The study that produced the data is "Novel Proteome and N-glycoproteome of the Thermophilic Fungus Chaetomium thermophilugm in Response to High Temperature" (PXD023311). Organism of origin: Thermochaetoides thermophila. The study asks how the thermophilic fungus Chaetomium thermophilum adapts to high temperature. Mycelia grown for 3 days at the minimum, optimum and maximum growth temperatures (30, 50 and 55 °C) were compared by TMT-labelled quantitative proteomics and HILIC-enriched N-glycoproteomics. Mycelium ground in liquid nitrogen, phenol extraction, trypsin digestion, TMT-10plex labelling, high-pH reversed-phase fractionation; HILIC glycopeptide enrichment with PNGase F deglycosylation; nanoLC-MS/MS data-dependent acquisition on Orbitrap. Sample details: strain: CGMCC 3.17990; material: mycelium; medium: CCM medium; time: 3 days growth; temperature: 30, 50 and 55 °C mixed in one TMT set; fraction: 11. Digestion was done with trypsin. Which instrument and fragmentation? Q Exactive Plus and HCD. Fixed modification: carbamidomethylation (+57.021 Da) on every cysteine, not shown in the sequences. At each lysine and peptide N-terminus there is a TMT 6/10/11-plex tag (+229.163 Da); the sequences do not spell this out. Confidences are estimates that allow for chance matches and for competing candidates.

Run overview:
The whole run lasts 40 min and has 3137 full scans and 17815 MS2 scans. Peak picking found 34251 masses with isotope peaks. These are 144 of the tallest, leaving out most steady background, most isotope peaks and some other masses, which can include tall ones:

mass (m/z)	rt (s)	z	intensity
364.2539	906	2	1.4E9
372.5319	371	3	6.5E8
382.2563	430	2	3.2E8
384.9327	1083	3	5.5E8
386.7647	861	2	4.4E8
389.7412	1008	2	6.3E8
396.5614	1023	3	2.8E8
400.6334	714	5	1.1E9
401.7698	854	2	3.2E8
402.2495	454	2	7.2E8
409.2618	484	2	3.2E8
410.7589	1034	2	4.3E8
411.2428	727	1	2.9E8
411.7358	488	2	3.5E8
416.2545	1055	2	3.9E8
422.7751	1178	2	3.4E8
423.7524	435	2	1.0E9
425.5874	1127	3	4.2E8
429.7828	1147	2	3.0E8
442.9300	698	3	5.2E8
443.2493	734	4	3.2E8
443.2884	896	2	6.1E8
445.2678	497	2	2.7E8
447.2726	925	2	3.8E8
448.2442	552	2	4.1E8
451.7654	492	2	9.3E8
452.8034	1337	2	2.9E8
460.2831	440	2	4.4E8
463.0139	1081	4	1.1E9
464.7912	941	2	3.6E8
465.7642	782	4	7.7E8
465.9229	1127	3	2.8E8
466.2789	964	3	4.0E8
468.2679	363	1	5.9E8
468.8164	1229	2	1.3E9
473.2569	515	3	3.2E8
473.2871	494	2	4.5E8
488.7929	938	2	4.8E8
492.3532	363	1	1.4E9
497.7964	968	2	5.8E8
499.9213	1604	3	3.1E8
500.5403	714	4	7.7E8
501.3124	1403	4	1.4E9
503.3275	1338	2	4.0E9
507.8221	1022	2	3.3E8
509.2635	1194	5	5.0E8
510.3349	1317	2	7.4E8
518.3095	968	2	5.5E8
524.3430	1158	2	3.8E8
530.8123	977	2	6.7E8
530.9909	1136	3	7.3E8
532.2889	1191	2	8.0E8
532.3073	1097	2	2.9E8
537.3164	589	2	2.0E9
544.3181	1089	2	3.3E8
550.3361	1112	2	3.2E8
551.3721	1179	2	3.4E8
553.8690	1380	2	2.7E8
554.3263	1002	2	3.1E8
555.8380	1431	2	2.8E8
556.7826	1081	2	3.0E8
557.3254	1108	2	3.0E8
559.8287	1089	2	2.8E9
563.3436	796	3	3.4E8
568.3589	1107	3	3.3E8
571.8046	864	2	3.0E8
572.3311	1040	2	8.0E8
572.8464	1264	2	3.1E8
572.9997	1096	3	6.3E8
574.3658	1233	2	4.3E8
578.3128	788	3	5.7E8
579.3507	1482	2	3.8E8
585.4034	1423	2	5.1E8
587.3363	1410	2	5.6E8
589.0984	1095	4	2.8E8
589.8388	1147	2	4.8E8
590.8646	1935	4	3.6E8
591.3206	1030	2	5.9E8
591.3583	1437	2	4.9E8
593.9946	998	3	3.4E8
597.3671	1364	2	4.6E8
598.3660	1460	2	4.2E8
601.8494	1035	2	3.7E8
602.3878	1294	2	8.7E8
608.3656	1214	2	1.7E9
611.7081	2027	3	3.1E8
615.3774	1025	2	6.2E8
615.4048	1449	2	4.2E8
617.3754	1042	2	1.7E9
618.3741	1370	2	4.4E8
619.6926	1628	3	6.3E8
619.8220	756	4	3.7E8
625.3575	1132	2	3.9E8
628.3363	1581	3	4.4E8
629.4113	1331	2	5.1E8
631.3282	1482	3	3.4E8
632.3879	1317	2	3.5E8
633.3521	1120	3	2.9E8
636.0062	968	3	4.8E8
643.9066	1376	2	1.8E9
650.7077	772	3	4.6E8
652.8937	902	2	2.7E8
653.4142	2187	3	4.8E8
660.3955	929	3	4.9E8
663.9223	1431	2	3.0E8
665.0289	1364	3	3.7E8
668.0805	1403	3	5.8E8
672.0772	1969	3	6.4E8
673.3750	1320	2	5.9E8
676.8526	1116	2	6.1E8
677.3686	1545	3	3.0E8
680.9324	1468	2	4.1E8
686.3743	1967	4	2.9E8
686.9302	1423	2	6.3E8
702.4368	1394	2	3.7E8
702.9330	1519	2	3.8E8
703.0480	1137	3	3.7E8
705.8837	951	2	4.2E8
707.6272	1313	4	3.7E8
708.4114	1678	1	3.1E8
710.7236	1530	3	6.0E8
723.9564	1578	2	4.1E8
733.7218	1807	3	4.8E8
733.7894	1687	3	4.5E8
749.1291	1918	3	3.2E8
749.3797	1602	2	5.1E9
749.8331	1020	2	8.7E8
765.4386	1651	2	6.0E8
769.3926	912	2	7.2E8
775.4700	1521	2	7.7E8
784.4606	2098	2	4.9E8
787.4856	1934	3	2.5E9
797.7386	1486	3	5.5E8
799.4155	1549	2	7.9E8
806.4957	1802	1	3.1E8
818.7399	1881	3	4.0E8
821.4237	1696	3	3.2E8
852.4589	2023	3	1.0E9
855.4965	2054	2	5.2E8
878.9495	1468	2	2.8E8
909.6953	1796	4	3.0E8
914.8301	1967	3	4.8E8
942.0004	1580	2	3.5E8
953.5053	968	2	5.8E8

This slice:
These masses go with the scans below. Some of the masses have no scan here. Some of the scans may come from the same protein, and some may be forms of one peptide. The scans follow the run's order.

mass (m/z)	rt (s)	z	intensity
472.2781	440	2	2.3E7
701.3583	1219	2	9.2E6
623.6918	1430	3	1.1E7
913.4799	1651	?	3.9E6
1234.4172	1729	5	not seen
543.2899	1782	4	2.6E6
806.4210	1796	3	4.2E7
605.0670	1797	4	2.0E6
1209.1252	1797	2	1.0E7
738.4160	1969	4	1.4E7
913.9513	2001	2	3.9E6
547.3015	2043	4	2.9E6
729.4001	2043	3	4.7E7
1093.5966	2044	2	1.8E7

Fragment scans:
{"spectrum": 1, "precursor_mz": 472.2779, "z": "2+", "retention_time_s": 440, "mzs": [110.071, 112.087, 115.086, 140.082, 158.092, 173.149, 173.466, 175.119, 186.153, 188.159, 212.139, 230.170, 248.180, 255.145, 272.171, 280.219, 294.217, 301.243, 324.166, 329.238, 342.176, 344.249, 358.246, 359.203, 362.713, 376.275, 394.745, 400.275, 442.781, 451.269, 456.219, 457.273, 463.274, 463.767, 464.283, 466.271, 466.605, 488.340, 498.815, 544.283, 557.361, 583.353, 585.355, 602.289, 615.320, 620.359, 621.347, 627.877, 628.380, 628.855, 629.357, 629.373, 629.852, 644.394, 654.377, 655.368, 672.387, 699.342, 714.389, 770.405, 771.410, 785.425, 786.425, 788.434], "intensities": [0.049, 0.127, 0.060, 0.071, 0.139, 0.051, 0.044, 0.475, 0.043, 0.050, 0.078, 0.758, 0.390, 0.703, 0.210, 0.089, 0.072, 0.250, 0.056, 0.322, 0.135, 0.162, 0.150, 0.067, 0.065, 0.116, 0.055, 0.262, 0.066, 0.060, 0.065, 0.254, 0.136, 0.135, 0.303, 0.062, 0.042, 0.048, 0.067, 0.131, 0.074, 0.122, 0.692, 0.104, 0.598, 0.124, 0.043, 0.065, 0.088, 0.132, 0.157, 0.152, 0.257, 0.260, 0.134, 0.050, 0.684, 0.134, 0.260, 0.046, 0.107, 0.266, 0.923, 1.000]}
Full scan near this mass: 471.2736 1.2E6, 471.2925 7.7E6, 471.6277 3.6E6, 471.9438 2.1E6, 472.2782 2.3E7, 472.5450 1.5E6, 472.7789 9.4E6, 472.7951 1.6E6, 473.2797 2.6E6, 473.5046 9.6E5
Possible identities: {"VAANSPR": "near certain"}
Protein: Clathrin heavy chain (CTHT_0072960, G0SHQ1, Chaetomium thermophilum)
Fragment matches:
| m/z | ion |
|---|---|
| 112.087 | imm R-NH3 |
| 158.092 | y(1)-NH3 |
| 175.119 | y(1) |
| 230.170 | whole tag |
| 255.145 | y(2)-NH3 |
| 272.171 | y(2) |
| 301.243 | a(1) |
| 329.238 | b(1) |
| 342.176 | y(3)-NH3 |
| 359.203 | y(3) |
| 400.275 | b(2) |
| 456.219 | y(4)-NH3 |
| 463.274 | parent-H2O(2+) |
| 463.767 | parent-NH3(2+) |
| 544.283 | y(5) |
| 557.361 | a(4) |
| 585.355 | b(4) |
| 615.320 | y(6) |
| 644.394 | a(5) |
| 654.377 | b(5)-H2O |
| 672.387 | b(5) |

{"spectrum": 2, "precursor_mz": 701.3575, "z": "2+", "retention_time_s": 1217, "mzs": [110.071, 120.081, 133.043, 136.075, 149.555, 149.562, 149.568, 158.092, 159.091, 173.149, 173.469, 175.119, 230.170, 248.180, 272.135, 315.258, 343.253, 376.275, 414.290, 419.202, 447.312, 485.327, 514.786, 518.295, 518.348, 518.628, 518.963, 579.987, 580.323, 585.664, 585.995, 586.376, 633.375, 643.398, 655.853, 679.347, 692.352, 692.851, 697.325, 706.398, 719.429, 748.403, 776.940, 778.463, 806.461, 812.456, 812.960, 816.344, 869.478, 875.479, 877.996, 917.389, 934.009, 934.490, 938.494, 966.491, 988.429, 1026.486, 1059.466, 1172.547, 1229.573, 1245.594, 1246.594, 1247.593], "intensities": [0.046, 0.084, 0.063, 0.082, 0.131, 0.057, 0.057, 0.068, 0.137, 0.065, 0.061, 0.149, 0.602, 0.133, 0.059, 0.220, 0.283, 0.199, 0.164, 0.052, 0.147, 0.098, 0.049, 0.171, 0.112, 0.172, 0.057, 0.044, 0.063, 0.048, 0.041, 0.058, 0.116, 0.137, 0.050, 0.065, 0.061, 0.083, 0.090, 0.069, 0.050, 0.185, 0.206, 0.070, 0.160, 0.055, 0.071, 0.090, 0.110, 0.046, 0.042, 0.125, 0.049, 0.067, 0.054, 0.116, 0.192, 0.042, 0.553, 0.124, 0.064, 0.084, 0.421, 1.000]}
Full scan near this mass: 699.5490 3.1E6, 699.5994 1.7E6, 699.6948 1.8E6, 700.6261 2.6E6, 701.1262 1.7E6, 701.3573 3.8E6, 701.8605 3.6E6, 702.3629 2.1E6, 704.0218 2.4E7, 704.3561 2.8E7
Possible identities: {"IAATGYCFGGR": "near certain"}
Protein: Dienelactone hydrolase domain-containing protein (CTHT_0022020, G0S3Z9, Chaetomium thermophilum)
Fragment matches:
| m/z | ion |
|---|---|
| 120.081 | imm F |
| 133.043 | imm C(cam) |
| 136.075 | imm Y |
| 158.092 | y(1)-NH3 |
| 175.119 | y(1) |
| 230.170 | whole tag |
| 272.135 | y(3)-NH3 |
| 315.258 | a(1) |
| 343.253 | b(1) |
| 414.290 | b(2) |
| 419.202 | y(4)-NH3 |
| 485.327 | b(3) |
| 586.376 | b(4) |
| 643.398 | b(5) |
| 692.352 | parent-H2O(2+) |
| 692.851 | parent-NH3(2+) |
| 778.463 | a(6) |
| 806.461 | b(6) |
| 816.344 | y(7) |
| 917.389 | y(8) |
| 938.494 | a(7) |
| 966.491 | b(7) |
| 988.429 | y(9) |
| 1059.466 | y(10) |

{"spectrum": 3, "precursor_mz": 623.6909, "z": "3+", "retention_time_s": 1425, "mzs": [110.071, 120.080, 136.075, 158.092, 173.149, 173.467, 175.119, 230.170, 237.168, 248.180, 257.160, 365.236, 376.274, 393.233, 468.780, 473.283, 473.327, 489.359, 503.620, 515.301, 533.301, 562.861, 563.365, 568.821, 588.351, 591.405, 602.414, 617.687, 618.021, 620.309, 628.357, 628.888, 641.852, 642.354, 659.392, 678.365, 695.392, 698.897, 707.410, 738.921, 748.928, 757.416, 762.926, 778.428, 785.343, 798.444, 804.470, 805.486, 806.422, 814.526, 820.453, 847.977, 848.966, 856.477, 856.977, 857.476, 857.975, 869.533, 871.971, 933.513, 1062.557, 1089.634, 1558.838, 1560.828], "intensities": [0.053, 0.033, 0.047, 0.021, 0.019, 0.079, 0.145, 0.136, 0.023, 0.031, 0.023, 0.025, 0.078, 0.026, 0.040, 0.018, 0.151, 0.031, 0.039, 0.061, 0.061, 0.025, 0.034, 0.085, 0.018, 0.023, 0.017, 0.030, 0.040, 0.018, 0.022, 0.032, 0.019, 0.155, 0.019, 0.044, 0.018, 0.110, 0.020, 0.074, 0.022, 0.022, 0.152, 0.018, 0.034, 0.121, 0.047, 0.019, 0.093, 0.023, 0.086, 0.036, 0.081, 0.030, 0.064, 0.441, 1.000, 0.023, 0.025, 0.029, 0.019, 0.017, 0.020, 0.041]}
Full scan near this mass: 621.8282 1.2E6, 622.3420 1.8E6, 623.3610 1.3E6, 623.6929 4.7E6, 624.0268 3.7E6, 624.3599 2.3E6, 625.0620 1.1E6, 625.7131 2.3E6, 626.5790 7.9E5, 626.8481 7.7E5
Possible identities: {"YGKEEAFLQAVR": "near certain"}
Protein: Dienelactone hydrolase domain-containing protein (CTHT_0022020, G0S3Z9, Chaetomium thermophilum)
Fragment matches:
| m/z | ion |
|---|---|
| 120.080 | imm F |
| 136.075 | imm Y |
| 158.092 | y(1)-NH3 |
| 175.119 | y(1) |
| 230.170 | whole tag |
| 257.160 | y(2)-NH3 |
| 365.236 | a(1) |
| 393.233 | b(1) |
| 468.780 | b(4)(2+) |
| 473.283 | y(4) |
| 533.301 | b(5)(2+) |
| 568.821 | b(6)(2+) |
| 617.687 | parent-H2O(3+) |
| 618.021 | parent-NH3(3+) |
| 642.354 | b(7)(2+) |
| 698.897 | b(8)(2+) |
| 738.921 | y(11)(2+) |
| 762.926 | b(9)(2+) |
| 798.444 | b(10)(2+) |
| 804.470 | y(7) |
| 847.977 | b(11)(2+) |
| 933.513 | y(8) |
| 1062.557 | y(9) |

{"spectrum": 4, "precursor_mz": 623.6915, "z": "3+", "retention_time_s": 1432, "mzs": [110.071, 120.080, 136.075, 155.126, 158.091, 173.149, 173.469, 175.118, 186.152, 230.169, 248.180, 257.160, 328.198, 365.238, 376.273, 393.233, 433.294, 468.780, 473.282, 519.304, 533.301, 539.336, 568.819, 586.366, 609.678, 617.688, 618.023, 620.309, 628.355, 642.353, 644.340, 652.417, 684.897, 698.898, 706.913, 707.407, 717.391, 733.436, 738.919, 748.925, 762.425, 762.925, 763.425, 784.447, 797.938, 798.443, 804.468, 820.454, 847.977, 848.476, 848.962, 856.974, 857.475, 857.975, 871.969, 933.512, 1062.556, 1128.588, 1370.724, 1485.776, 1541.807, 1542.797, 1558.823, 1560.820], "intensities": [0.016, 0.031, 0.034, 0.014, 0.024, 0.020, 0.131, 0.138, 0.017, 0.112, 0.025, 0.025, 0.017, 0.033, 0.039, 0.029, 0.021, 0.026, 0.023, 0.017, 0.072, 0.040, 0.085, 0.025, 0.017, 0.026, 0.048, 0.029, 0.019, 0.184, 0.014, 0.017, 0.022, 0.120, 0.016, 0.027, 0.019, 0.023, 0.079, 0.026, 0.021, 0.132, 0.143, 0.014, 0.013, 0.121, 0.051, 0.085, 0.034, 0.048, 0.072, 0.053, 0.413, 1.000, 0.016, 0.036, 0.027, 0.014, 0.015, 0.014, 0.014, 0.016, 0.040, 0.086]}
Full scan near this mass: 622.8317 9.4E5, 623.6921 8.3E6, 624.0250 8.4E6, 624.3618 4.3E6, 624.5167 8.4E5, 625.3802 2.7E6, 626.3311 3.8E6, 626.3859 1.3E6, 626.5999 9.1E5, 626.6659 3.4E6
The same precursor as scan 3 and at about the same time. The peaks in common include that scan's b(10)(2+), b(11)(2+), y(1), y(4), y(7), y(8), y(9) and y(11)(2+).
Possible identities: {"YGKEEAFLQAVR": "near certain"}
Protein: Dienelactone hydrolase domain-containing protein (CTHT_0022020, G0S3Z9, Chaetomium thermophilum)
Fragment matches:
| m/z | ion |
|---|---|
| 120.080 | imm F |
| 136.075 | imm Y |
| 158.091 | y(1)-NH3 |
| 175.118 | y(1) |
| 230.169 | whole tag |
| 257.160 | y(2)-NH3 |
| 328.198 | y(3)-NH3 |
| 365.238 | a(1) |
| 393.233 | b(1) |
| 468.780 | b(4)(2+) |
| 473.282 | y(4) |
| 533.301 | b(5)(2+) |
| 568.819 | b(6)(2+) |
| 586.366 | y(5) |
| 617.688 | parent-H2O(3+) |
| 618.023 | parent-H2O(3+) iso1 |
| 642.353 | b(7)(2+) |
| 698.898 | b(8)(2+) |
| 733.436 | y(6) |
| 738.919 | y(11)(2+) |
| 762.925 | b(9)(2+) |
| 763.425 | b(9)(2+) iso1 |
| 798.443 | b(10)(2+) |
| 804.468 | y(7) |
| 847.977 | b(11)(2+) |
| 848.476 | b(11)(2+) iso1 |
| 933.512 | y(8) |
| 1062.556 | y(9) |

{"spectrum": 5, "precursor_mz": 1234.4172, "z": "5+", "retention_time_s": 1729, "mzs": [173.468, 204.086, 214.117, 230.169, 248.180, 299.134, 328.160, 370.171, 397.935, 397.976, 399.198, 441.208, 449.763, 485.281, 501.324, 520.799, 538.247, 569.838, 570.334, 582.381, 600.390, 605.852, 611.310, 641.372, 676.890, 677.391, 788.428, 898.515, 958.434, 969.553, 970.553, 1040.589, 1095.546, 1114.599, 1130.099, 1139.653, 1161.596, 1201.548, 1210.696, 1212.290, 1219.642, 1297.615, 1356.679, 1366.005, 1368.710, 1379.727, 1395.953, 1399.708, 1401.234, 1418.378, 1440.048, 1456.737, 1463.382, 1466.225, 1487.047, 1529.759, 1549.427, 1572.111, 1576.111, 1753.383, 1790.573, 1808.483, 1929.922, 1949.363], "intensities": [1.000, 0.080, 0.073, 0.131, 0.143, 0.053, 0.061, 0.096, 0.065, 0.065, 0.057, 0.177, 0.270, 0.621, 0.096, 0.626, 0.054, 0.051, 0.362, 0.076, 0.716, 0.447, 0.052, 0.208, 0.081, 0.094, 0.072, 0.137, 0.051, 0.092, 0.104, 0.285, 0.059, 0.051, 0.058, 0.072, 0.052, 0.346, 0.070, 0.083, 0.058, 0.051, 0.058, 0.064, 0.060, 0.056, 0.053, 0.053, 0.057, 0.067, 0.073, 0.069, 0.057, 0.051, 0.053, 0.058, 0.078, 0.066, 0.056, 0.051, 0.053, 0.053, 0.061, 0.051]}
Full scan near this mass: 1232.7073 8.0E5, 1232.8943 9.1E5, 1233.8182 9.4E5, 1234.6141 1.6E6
Possible identities: none found

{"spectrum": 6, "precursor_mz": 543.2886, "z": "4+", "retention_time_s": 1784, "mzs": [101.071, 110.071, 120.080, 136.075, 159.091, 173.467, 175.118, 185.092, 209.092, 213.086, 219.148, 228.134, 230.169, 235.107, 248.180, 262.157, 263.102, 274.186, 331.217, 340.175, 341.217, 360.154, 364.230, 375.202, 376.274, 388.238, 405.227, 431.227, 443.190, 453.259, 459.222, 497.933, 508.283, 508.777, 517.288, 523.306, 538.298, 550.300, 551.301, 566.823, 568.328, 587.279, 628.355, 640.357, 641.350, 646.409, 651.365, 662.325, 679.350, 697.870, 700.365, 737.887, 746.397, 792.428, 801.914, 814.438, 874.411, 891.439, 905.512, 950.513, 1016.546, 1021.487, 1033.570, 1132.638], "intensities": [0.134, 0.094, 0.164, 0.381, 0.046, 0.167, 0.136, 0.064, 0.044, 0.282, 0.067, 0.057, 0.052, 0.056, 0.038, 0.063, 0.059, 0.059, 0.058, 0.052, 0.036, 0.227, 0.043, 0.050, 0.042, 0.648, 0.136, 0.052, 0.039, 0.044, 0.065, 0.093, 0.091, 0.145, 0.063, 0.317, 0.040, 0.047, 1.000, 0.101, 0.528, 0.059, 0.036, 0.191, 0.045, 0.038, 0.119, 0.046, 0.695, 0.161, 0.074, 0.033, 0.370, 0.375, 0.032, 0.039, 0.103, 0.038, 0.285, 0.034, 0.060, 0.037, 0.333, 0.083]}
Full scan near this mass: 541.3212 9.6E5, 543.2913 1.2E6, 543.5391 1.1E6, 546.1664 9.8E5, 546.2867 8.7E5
Possible identities: {"TGYQPDFVQLLHHMVR": "near certain"}
Protein: Clathrin heavy chain (CTHT_0072960, G0SHQ1, Chaetomium thermophilum)
Fragment matches:
| m/z | ion |
|---|---|
| 101.071 | imm Q |
| 110.071 | imm H |
| 120.080 | imm F |
| 136.075 | imm Y |
| 175.118 | y(1) |
| 185.092 | int PD-CO |
| 213.086 | int PD |
| 228.134 | int VQ |
| 230.169 | whole tag |
| 235.107 | int DF-CO |
| 263.102 | int DF |
| 274.186 | y(2) |
| 331.217 | b(1) |
| 340.175 | y(5)(2+) |
| 341.217 | int VQL |
| 360.154 | int PDF |
| 364.230 | int LLH |
| 375.202 | int FVQ |
| 388.238 | b(2) |
| 405.227 | y(3) |
| 453.259 | y(7)(2+) |
| 459.222 | int PDFV |
| 497.933 | y(12)(3+) |
| 508.777 | y(8)-NH3(2+) |
| 517.288 | y(8)(2+) |
| 523.306 | a(3) |
| 551.301 | b(3) |
| 566.823 | y(9)(2+) |
| 587.279 | int PDFVQ |
| 640.357 | y(10)(2+) |
| 697.870 | y(11)(2+) |
| 700.365 | int PDFVQL |
| 737.887 | y(12)-NH3(2+) |
| 746.397 | y(12)(2+) |
| 792.428 | y(6) |
| 801.914 | y(13)-NH3(2+) |
| 874.411 | b(6)-NH3 |
| 891.439 | b(6) |
| 905.512 | y(7) |
| 1016.546 | y(8)-NH3 |
| 1021.487 | b(7)-NH3 |
| 1033.570 | y(8) |
| 1132.638 | y(9) |

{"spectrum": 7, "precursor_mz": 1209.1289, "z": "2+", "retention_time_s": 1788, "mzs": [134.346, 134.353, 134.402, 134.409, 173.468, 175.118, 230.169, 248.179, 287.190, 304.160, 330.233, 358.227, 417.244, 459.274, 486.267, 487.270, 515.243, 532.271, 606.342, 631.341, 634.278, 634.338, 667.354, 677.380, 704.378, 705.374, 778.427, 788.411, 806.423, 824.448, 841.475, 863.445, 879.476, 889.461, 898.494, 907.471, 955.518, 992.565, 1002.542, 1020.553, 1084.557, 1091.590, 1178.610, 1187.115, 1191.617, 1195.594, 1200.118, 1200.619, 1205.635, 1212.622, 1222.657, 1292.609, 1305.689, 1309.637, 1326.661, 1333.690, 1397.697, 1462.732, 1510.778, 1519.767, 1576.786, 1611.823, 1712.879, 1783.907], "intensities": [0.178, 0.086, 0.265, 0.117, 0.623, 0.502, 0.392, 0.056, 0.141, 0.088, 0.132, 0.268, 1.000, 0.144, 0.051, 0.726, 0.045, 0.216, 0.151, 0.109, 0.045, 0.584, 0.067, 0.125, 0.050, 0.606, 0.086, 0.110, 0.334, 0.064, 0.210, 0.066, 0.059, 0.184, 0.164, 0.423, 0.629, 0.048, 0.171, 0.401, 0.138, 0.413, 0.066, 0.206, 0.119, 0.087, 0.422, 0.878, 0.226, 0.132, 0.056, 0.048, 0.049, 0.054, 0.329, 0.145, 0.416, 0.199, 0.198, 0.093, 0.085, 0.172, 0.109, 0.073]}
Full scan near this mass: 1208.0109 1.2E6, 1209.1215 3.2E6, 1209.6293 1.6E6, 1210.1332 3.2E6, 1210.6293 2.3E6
Possible identities: {"GAEFATTLANQEGGPLVDLER": "near certain"}
Protein: Clathrin heavy chain (CTHT_0072960, G0SHQ1, Chaetomium thermophilum)
Fragment matches:
| m/z | ion |
|---|---|
| 175.118 | y(1) |
| 230.169 | whole tag |
| 287.190 | b(1) |
| 304.160 | y(2) |
| 330.233 | a(2) |
| 358.227 | b(2) |
| 417.244 | y(3) |
| 459.274 | a(3) |
| 487.270 | b(3) |
| 515.243 | y(4)-NH3 |
| 532.271 | y(4) |
| 606.342 | a(4) |
| 631.341 | y(5) |
| 634.338 | b(4) |
| 677.380 | a(5) |
| 705.374 | b(5) |
| 778.427 | a(6) |
| 788.411 | b(6)-H2O |
| 806.423 | b(6) |
| 824.448 | y(7)-NH3 |
| 841.475 | y(7) |
| 879.476 | a(7) |
| 889.461 | b(7)-H2O |
| 898.494 | y(8) |
| 907.471 | b(7) |
| 955.518 | y(9) |
| 992.565 | a(8) |
| 1002.542 | b(8)-H2O |
| 1020.553 | b(8) |
| 1084.557 | y(10) |
| 1091.590 | b(9) |
| 1195.594 | y(11)-NH3 |
| 1200.118 | parent-H2O(2+) |
| 1200.619 | parent-NH3(2+) |
| 1205.635 | b(10) |
| 1212.622 | y(11) |
| 1305.689 | a(11) |
| 1309.637 | y(12)-NH3 |
| 1326.661 | y(12) |
| 1333.690 | b(11) |
| 1397.697 | y(13) |
| 1462.732 | b(12) |
| 1510.778 | y(14) |
| 1519.767 | b(13) |
| 1576.786 | b(14) |
| 1611.823 | y(15) |
| 1712.879 | y(16) |
| 1783.907 | y(17) |

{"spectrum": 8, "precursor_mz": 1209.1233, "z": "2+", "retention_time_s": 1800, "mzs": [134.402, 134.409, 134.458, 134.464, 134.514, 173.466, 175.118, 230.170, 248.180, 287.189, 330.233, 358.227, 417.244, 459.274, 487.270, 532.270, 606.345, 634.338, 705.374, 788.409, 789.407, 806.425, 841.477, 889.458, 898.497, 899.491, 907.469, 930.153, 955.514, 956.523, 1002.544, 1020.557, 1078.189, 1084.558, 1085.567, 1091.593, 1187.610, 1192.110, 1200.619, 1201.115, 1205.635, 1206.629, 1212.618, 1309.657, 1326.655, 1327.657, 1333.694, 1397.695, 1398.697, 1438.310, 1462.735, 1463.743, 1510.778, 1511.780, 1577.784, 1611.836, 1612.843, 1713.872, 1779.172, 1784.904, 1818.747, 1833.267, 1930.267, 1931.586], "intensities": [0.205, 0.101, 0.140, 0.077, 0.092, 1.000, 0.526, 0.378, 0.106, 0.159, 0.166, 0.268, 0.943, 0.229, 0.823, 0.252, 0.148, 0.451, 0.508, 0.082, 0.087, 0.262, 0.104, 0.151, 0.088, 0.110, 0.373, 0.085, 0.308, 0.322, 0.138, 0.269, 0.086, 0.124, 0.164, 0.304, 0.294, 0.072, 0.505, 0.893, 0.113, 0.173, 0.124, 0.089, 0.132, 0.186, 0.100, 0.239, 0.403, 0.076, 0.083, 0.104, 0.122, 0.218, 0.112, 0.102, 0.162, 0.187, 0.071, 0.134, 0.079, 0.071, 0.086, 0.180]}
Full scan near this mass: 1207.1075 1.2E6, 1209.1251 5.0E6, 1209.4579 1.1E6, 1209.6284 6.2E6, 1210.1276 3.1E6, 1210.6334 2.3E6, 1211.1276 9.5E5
The same precursor as scan 7 and at about the same time. The peaks in common include scan 7's y(8), y(9), y(10), y(11), y(12), y(13), y(14) and y(15).
Possible identities: {"GAEFATTLANQEGGPLVDLER": "near certain"}
Protein: Clathrin heavy chain (CTHT_0072960, G0SHQ1, Chaetomium thermophilum)
Fragment matches:
| m/z | ion |
|---|---|
| 175.118 | y(1) |
| 230.170 | whole tag |
| 287.189 | b(1) |
| 330.233 | a(2) |
| 358.227 | b(2) |
| 417.244 | y(3) |
| 459.274 | a(3) |
| 487.270 | b(3) |
| 532.270 | y(4) |
| 606.345 | a(4) |
| 634.338 | b(4) |
| 705.374 | b(5) |
| 788.409 | b(6)-H2O |
| 806.425 | b(6) |
| 841.477 | y(7) |
| 889.458 | b(7)-H2O |
| 898.497 | y(8) |
| 907.469 | b(7) |
| 955.514 | y(9) |
| 956.523 | y(9) iso1 |
| 1002.544 | b(8)-H2O |
| 1020.557 | b(8) |
| 1084.558 | y(10) |
| 1085.567 | y(10) iso1 |
| 1091.593 | b(9) |
| 1187.610 | b(10)-H2O |
| 1200.619 | parent-NH3(2+) |
| 1201.115 | parent-NH3(2+) iso1 |
| 1205.635 | b(10) |
| 1212.618 | y(11) |
| 1326.655 | y(12) |
| 1327.657 | y(12) iso1 |
| 1333.694 | b(11) |
| 1397.695 | y(13) |
| 1398.697 | y(13) iso1 |
| 1462.735 | b(12) |
| 1463.743 | b(12) iso1 |
| 1510.778 | y(14) |
| 1511.780 | y(14) iso1 |
| 1611.836 | y(15) |
| 1612.843 | y(15) iso1 |

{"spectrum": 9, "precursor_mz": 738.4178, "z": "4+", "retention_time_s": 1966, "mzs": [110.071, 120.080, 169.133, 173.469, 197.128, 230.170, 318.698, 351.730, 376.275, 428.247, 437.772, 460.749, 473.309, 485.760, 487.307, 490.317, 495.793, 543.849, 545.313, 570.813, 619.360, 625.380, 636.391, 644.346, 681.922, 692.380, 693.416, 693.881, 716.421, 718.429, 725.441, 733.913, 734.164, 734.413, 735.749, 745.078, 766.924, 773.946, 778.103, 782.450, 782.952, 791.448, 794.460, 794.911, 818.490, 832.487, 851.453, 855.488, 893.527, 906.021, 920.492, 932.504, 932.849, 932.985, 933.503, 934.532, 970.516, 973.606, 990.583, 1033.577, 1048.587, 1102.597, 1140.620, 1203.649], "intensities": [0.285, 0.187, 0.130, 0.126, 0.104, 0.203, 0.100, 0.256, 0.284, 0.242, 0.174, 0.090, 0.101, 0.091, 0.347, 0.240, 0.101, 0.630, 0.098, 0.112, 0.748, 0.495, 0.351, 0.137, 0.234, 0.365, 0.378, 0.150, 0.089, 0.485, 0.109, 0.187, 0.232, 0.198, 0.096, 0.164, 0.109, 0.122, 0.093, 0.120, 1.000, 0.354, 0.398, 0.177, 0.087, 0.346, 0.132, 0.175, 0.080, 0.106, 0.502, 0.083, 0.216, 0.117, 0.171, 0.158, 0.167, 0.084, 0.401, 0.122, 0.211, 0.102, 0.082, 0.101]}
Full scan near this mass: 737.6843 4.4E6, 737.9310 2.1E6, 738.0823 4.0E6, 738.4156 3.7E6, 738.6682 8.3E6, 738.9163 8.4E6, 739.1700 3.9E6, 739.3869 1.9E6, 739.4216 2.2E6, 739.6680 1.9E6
Possible identities: {"KDTAVLYLSDVFGLDHVENK": "near certain"}
Protein: Dienelactone hydrolase domain-containing protein (CTHT_0022020, G0S3Z9, Chaetomium thermophilum)
Fragment matches:
| m/z | ion |
|---|---|
| 110.071 | imm H |
| 120.080 | imm F |
| 230.170 | whole tag |
| 351.730 | b(2)(2+) |
| 376.275 | y(1) |
| 428.247 | y(5)(2+) |
| 437.772 | b(4)(2+) |
| 485.760 | y(6)(2+) |
| 487.307 | b(5)(2+) |
| 490.317 | y(2) |
| 543.849 | b(6)(2+) |
| 570.813 | y(8)(2+) |
| 619.360 | y(3) |
| 625.380 | b(7)(2+) |
| 644.346 | y(9)(2+) |
| 681.922 | b(8)(2+) |
| 693.881 | y(10)(2+) |
| 718.429 | y(4) |
| 725.441 | b(9)(2+) |
| 733.913 | parent-H2O(4+) |
| 734.164 | parent-NH3(4+) |
| 734.413 | parent-NH3(4+) iso1 |
| 745.078 | b(16)(3+) |
| 773.946 | b(10)-H2O(2+) |
| 778.103 | b(17)(3+) |
| 782.952 | b(10)(2+) |
| 794.911 | y(12)(2+) |
| 832.487 | b(11)(2+) |
| 851.453 | y(13)(2+) |
| 855.488 | y(5) |
| 906.021 | b(12)(2+) |
| 932.985 | y(14)(2+) |
| 934.532 | b(13)(2+) |
| 970.516 | y(6) |
| 973.606 | b(5) |
| 1048.587 | b(15)(2+) |
| 1140.620 | y(8) |

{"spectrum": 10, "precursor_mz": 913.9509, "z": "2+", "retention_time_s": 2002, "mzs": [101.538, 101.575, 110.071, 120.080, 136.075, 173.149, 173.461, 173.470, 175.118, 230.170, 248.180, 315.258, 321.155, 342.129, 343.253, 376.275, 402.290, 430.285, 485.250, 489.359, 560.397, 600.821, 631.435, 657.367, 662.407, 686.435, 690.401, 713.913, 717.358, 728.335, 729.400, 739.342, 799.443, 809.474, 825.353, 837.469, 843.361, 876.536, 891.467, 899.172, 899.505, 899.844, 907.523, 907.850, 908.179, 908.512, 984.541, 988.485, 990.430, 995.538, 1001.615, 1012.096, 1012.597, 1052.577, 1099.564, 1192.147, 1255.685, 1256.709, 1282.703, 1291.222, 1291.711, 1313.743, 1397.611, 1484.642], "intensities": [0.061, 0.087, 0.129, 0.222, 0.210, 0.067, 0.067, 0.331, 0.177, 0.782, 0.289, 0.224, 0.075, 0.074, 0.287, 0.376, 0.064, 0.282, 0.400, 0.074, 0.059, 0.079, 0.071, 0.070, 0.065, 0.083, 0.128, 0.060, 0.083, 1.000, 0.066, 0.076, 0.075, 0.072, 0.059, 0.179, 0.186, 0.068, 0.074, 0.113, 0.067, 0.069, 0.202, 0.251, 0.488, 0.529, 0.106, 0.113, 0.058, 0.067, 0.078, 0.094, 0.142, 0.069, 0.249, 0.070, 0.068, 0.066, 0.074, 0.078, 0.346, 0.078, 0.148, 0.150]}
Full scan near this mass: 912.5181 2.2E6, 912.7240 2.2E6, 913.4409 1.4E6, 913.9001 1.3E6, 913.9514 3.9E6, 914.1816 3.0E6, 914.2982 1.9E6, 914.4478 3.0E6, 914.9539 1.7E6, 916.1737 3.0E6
Possible identities: {"ISPYFFN(+0.98)AGDFYR": "near certain"}
Protein: Orotate phosphoribosyltransferase (CTHT_0029650, G0S8F0, Chaetomium thermophilum)
Fragment matches:
| m/z | ion |
|---|---|
| 120.080 | imm F |
| 136.075 | imm Y |
| 175.118 | y(1) |
| 230.170 | whole tag |
| 315.258 | a(1) |
| 321.155 | y(2)-NH3 |
| 343.253 | b(1) |
| 402.290 | a(2) |
| 430.285 | b(2) |
| 485.250 | y(3) |
| 662.407 | a(4) |
| 690.401 | b(4) |
| 728.335 | y(6) |
| 809.474 | a(5) |
| 825.353 | y(7)-H2O |
| 837.469 | b(5) |
| 843.361 | y(7) |
| 984.541 | b(6) |
| 990.430 | y(8) |
| 1099.564 | b(7) |
| 1397.611 | y(11) |
| 1484.642 | y(12) |

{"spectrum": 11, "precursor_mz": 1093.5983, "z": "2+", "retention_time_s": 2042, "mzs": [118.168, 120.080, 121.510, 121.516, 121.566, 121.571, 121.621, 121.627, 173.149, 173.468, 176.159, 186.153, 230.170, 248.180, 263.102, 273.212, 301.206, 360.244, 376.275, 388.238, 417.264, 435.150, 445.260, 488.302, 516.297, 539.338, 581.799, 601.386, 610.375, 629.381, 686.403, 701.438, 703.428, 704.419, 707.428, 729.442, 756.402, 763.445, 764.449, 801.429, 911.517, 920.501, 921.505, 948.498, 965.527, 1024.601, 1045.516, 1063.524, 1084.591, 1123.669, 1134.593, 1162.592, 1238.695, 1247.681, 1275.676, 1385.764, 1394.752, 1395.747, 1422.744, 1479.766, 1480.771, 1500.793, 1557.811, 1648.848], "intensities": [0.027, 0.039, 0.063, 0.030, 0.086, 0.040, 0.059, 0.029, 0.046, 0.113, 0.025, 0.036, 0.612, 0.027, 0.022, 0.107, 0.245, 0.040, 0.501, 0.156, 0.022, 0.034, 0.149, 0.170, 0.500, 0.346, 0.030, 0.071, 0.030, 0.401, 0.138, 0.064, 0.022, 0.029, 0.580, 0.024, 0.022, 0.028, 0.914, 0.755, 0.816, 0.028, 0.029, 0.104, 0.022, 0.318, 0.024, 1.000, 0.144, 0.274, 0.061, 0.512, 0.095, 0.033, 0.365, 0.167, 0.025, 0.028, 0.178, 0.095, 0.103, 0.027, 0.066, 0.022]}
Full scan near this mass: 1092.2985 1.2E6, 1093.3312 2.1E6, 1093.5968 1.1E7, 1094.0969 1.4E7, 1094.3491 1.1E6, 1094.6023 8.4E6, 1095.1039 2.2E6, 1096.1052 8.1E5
Possible identities: {"ASGALGDFDVIFGPAYK": "near certain"}
Protein: Orotate phosphoribosyltransferase (CTHT_0029650, G0S8F0, Chaetomium thermophilum)
Fragment matches:
| m/z | ion |
|---|---|
| 120.080 | imm F |
| 230.170 | whole tag |
| 263.102 | int DF |
| 273.212 | a(1) |
| 301.206 | b(1) |
| 360.244 | a(2) |
| 376.275 | y(1) |
| 388.238 | b(2) |
| 417.264 | a(3) |
| 435.150 | int GDFD |
| 445.260 | b(3) |
| 488.302 | a(4) |
| 516.297 | b(4) |
| 539.338 | y(2) |
| 601.386 | a(5) |
| 610.375 | y(3) |
| 629.381 | b(5) |
| 686.403 | b(6) |
| 707.428 | y(4) |
| 764.449 | y(5) |
| 801.429 | b(7) |
| 911.517 | y(6) |
| 920.501 | a(8) |
| 921.505 | a(8) iso1 |
| 948.498 | b(8) |
| 1024.601 | y(7) |
| 1045.516 | b(9)-H2O |
| 1063.524 | b(9) |
| 1084.591 | parent-H2O(2+) |
| 1123.669 | y(8) |
| 1134.593 | a(10) |
| 1162.592 | b(10) |
| 1238.695 | y(9) |
| 1247.681 | a(11) |
| 1275.676 | b(11) |
| 1385.764 | y(10) |
| 1394.752 | a(12) |
| 1395.747 | a(12) iso1 |
| 1422.744 | b(12) |
| 1479.766 | b(13) |
| 1480.771 | b(13) iso1 |
| 1500.793 | y(11) |
| 1557.811 | y(12) |

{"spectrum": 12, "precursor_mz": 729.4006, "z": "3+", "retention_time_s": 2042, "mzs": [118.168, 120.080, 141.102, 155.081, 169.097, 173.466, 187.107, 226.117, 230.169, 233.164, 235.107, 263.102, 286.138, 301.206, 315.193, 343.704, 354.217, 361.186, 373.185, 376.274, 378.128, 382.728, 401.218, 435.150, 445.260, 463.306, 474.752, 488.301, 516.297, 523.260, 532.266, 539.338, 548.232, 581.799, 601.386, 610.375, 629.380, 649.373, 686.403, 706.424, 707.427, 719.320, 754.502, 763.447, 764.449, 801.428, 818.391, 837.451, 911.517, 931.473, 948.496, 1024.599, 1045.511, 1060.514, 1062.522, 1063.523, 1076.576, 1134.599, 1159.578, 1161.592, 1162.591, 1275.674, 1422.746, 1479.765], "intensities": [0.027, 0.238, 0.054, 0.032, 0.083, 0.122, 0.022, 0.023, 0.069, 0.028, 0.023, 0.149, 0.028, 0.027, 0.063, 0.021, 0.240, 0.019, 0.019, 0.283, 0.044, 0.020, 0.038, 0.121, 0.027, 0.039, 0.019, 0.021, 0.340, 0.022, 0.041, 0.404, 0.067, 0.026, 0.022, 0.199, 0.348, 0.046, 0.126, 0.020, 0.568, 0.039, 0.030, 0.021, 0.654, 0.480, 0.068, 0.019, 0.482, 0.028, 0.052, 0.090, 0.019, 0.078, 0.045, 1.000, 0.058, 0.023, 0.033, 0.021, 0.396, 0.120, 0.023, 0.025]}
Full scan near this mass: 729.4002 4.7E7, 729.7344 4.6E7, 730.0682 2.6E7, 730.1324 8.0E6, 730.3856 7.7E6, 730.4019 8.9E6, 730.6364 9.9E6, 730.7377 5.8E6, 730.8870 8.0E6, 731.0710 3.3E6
The same neutral mass as scan 11, in a different charge state and at about the same time. Recurring here: that scan's b(13), y(1), y(2), y(3), y(4), y(5), y(6) and y(7).
Possible identities: {"ASGALGDFDVIFGPAYK": "near certain"}
Protein: Orotate phosphoribosyltransferase (CTHT_0029650, G0S8F0, Chaetomium thermophilum)
Fragment matches:
| m/z | ion |
|---|---|
| 120.080 | imm F |
| 141.102 | int PA-CO |
| 155.081 | int GP |
| 169.097 | int PA |
| 226.117 | int GPA |
| 230.169 | whole tag |
| 235.107 | int AY |
| 263.102 | int DF |
| 286.138 | int LGD |
| 301.206 | b(1) |
| 354.217 | y(4)(2+) |
| 373.185 | int FGPA |
| 376.274 | y(1) |
| 378.128 | int DFD |
| 382.728 | y(5)(2+) |
| 435.150 | int GDFD |
| 445.260 | b(3) |
| 488.301 | a(4) |
| 516.297 | b(4) |
| 539.338 | y(2) |
| 601.386 | a(5) |
| 610.375 | y(3) |
| 629.380 | b(5) |
| 686.403 | b(6) |
| 707.427 | y(4) |
| 764.449 | y(5) |
| 801.428 | b(7) |
| 911.517 | y(6) |
| 948.496 | b(8) |
| 1024.599 | y(7) |
| 1045.511 | b(9)-H2O |
| 1063.523 | b(9) |
| 1134.599 | a(10) |
| 1162.591 | b(10) |
| 1275.674 | b(11) |
| 1422.746 | b(12) |
| 1479.765 | b(13) |

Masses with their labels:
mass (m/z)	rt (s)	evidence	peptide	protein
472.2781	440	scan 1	VAANSPR	Clathrin heavy chain (G0SHQ1)
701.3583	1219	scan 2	IAATGYCFGGR	Dienelactone hydrolase domain-containing protein (G0S3Z9)
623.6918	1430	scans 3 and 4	YGKEEAFLQAVR	Dienelactone hydrolase domain-containing protein (G0S3Z9)
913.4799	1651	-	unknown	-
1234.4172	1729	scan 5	unknown	-
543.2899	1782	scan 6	TGYQPDFVQLLHHMVR	Clathrin heavy chain (G0SHQ1)
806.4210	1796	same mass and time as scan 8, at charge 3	GAEFATTLANQEGGPLVDLER	Clathrin heavy chain (G0SHQ1)
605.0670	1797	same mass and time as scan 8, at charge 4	GAEFATTLANQEGGPLVDLER	Clathrin heavy chain (G0SHQ1)
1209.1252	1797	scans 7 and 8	GAEFATTLANQEGGPLVDLER	Clathrin heavy chain (G0SHQ1)
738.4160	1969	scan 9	KDTAVLYLSDVFGLDHVENK	Dienelactone hydrolase domain-containing protein (G0S3Z9)
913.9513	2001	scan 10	ISPYFFN(+0.98)AGDFYR	Orotate phosphoribosyltransferase (G0S8F0)
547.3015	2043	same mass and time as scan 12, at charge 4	ASGALGDFDVIFGPAYK	Orotate phosphoribosyltransferase (G0S8F0)
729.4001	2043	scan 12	ASGALGDFDVIFGPAYK	Orotate phosphoribosyltransferase (G0S8F0)
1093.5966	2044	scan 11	ASGALGDFDVIFGPAYK	Orotate phosphoribosyltransferase (G0S8F0)

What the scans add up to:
- Scans 1, 6, 7 and 8: 3 peptides of Clathrin heavy chain (CTHT_0072960, G0SHQ1, Chaetomium thermophilum). These scans cover residues 386-392, 511-526 and 532-552 of its 1682 residues.
- Scans 2, 3, 4 and 9: 3 peptides of Dienelactone hydrolase domain-containing protein (CTHT_0022020, G0S3Z9, Chaetomium thermophilum). These scans cover residues 72-91, 160-170 and 265-276 of its 286 residues.
- Scans 10, 11 and 12: 2 peptides of Orotate phosphoribosyltransferase (CTHT_0029650, G0S8F0, Chaetomium thermophilum). These scans cover residues 33-45 and 65-81 of its 234 residues.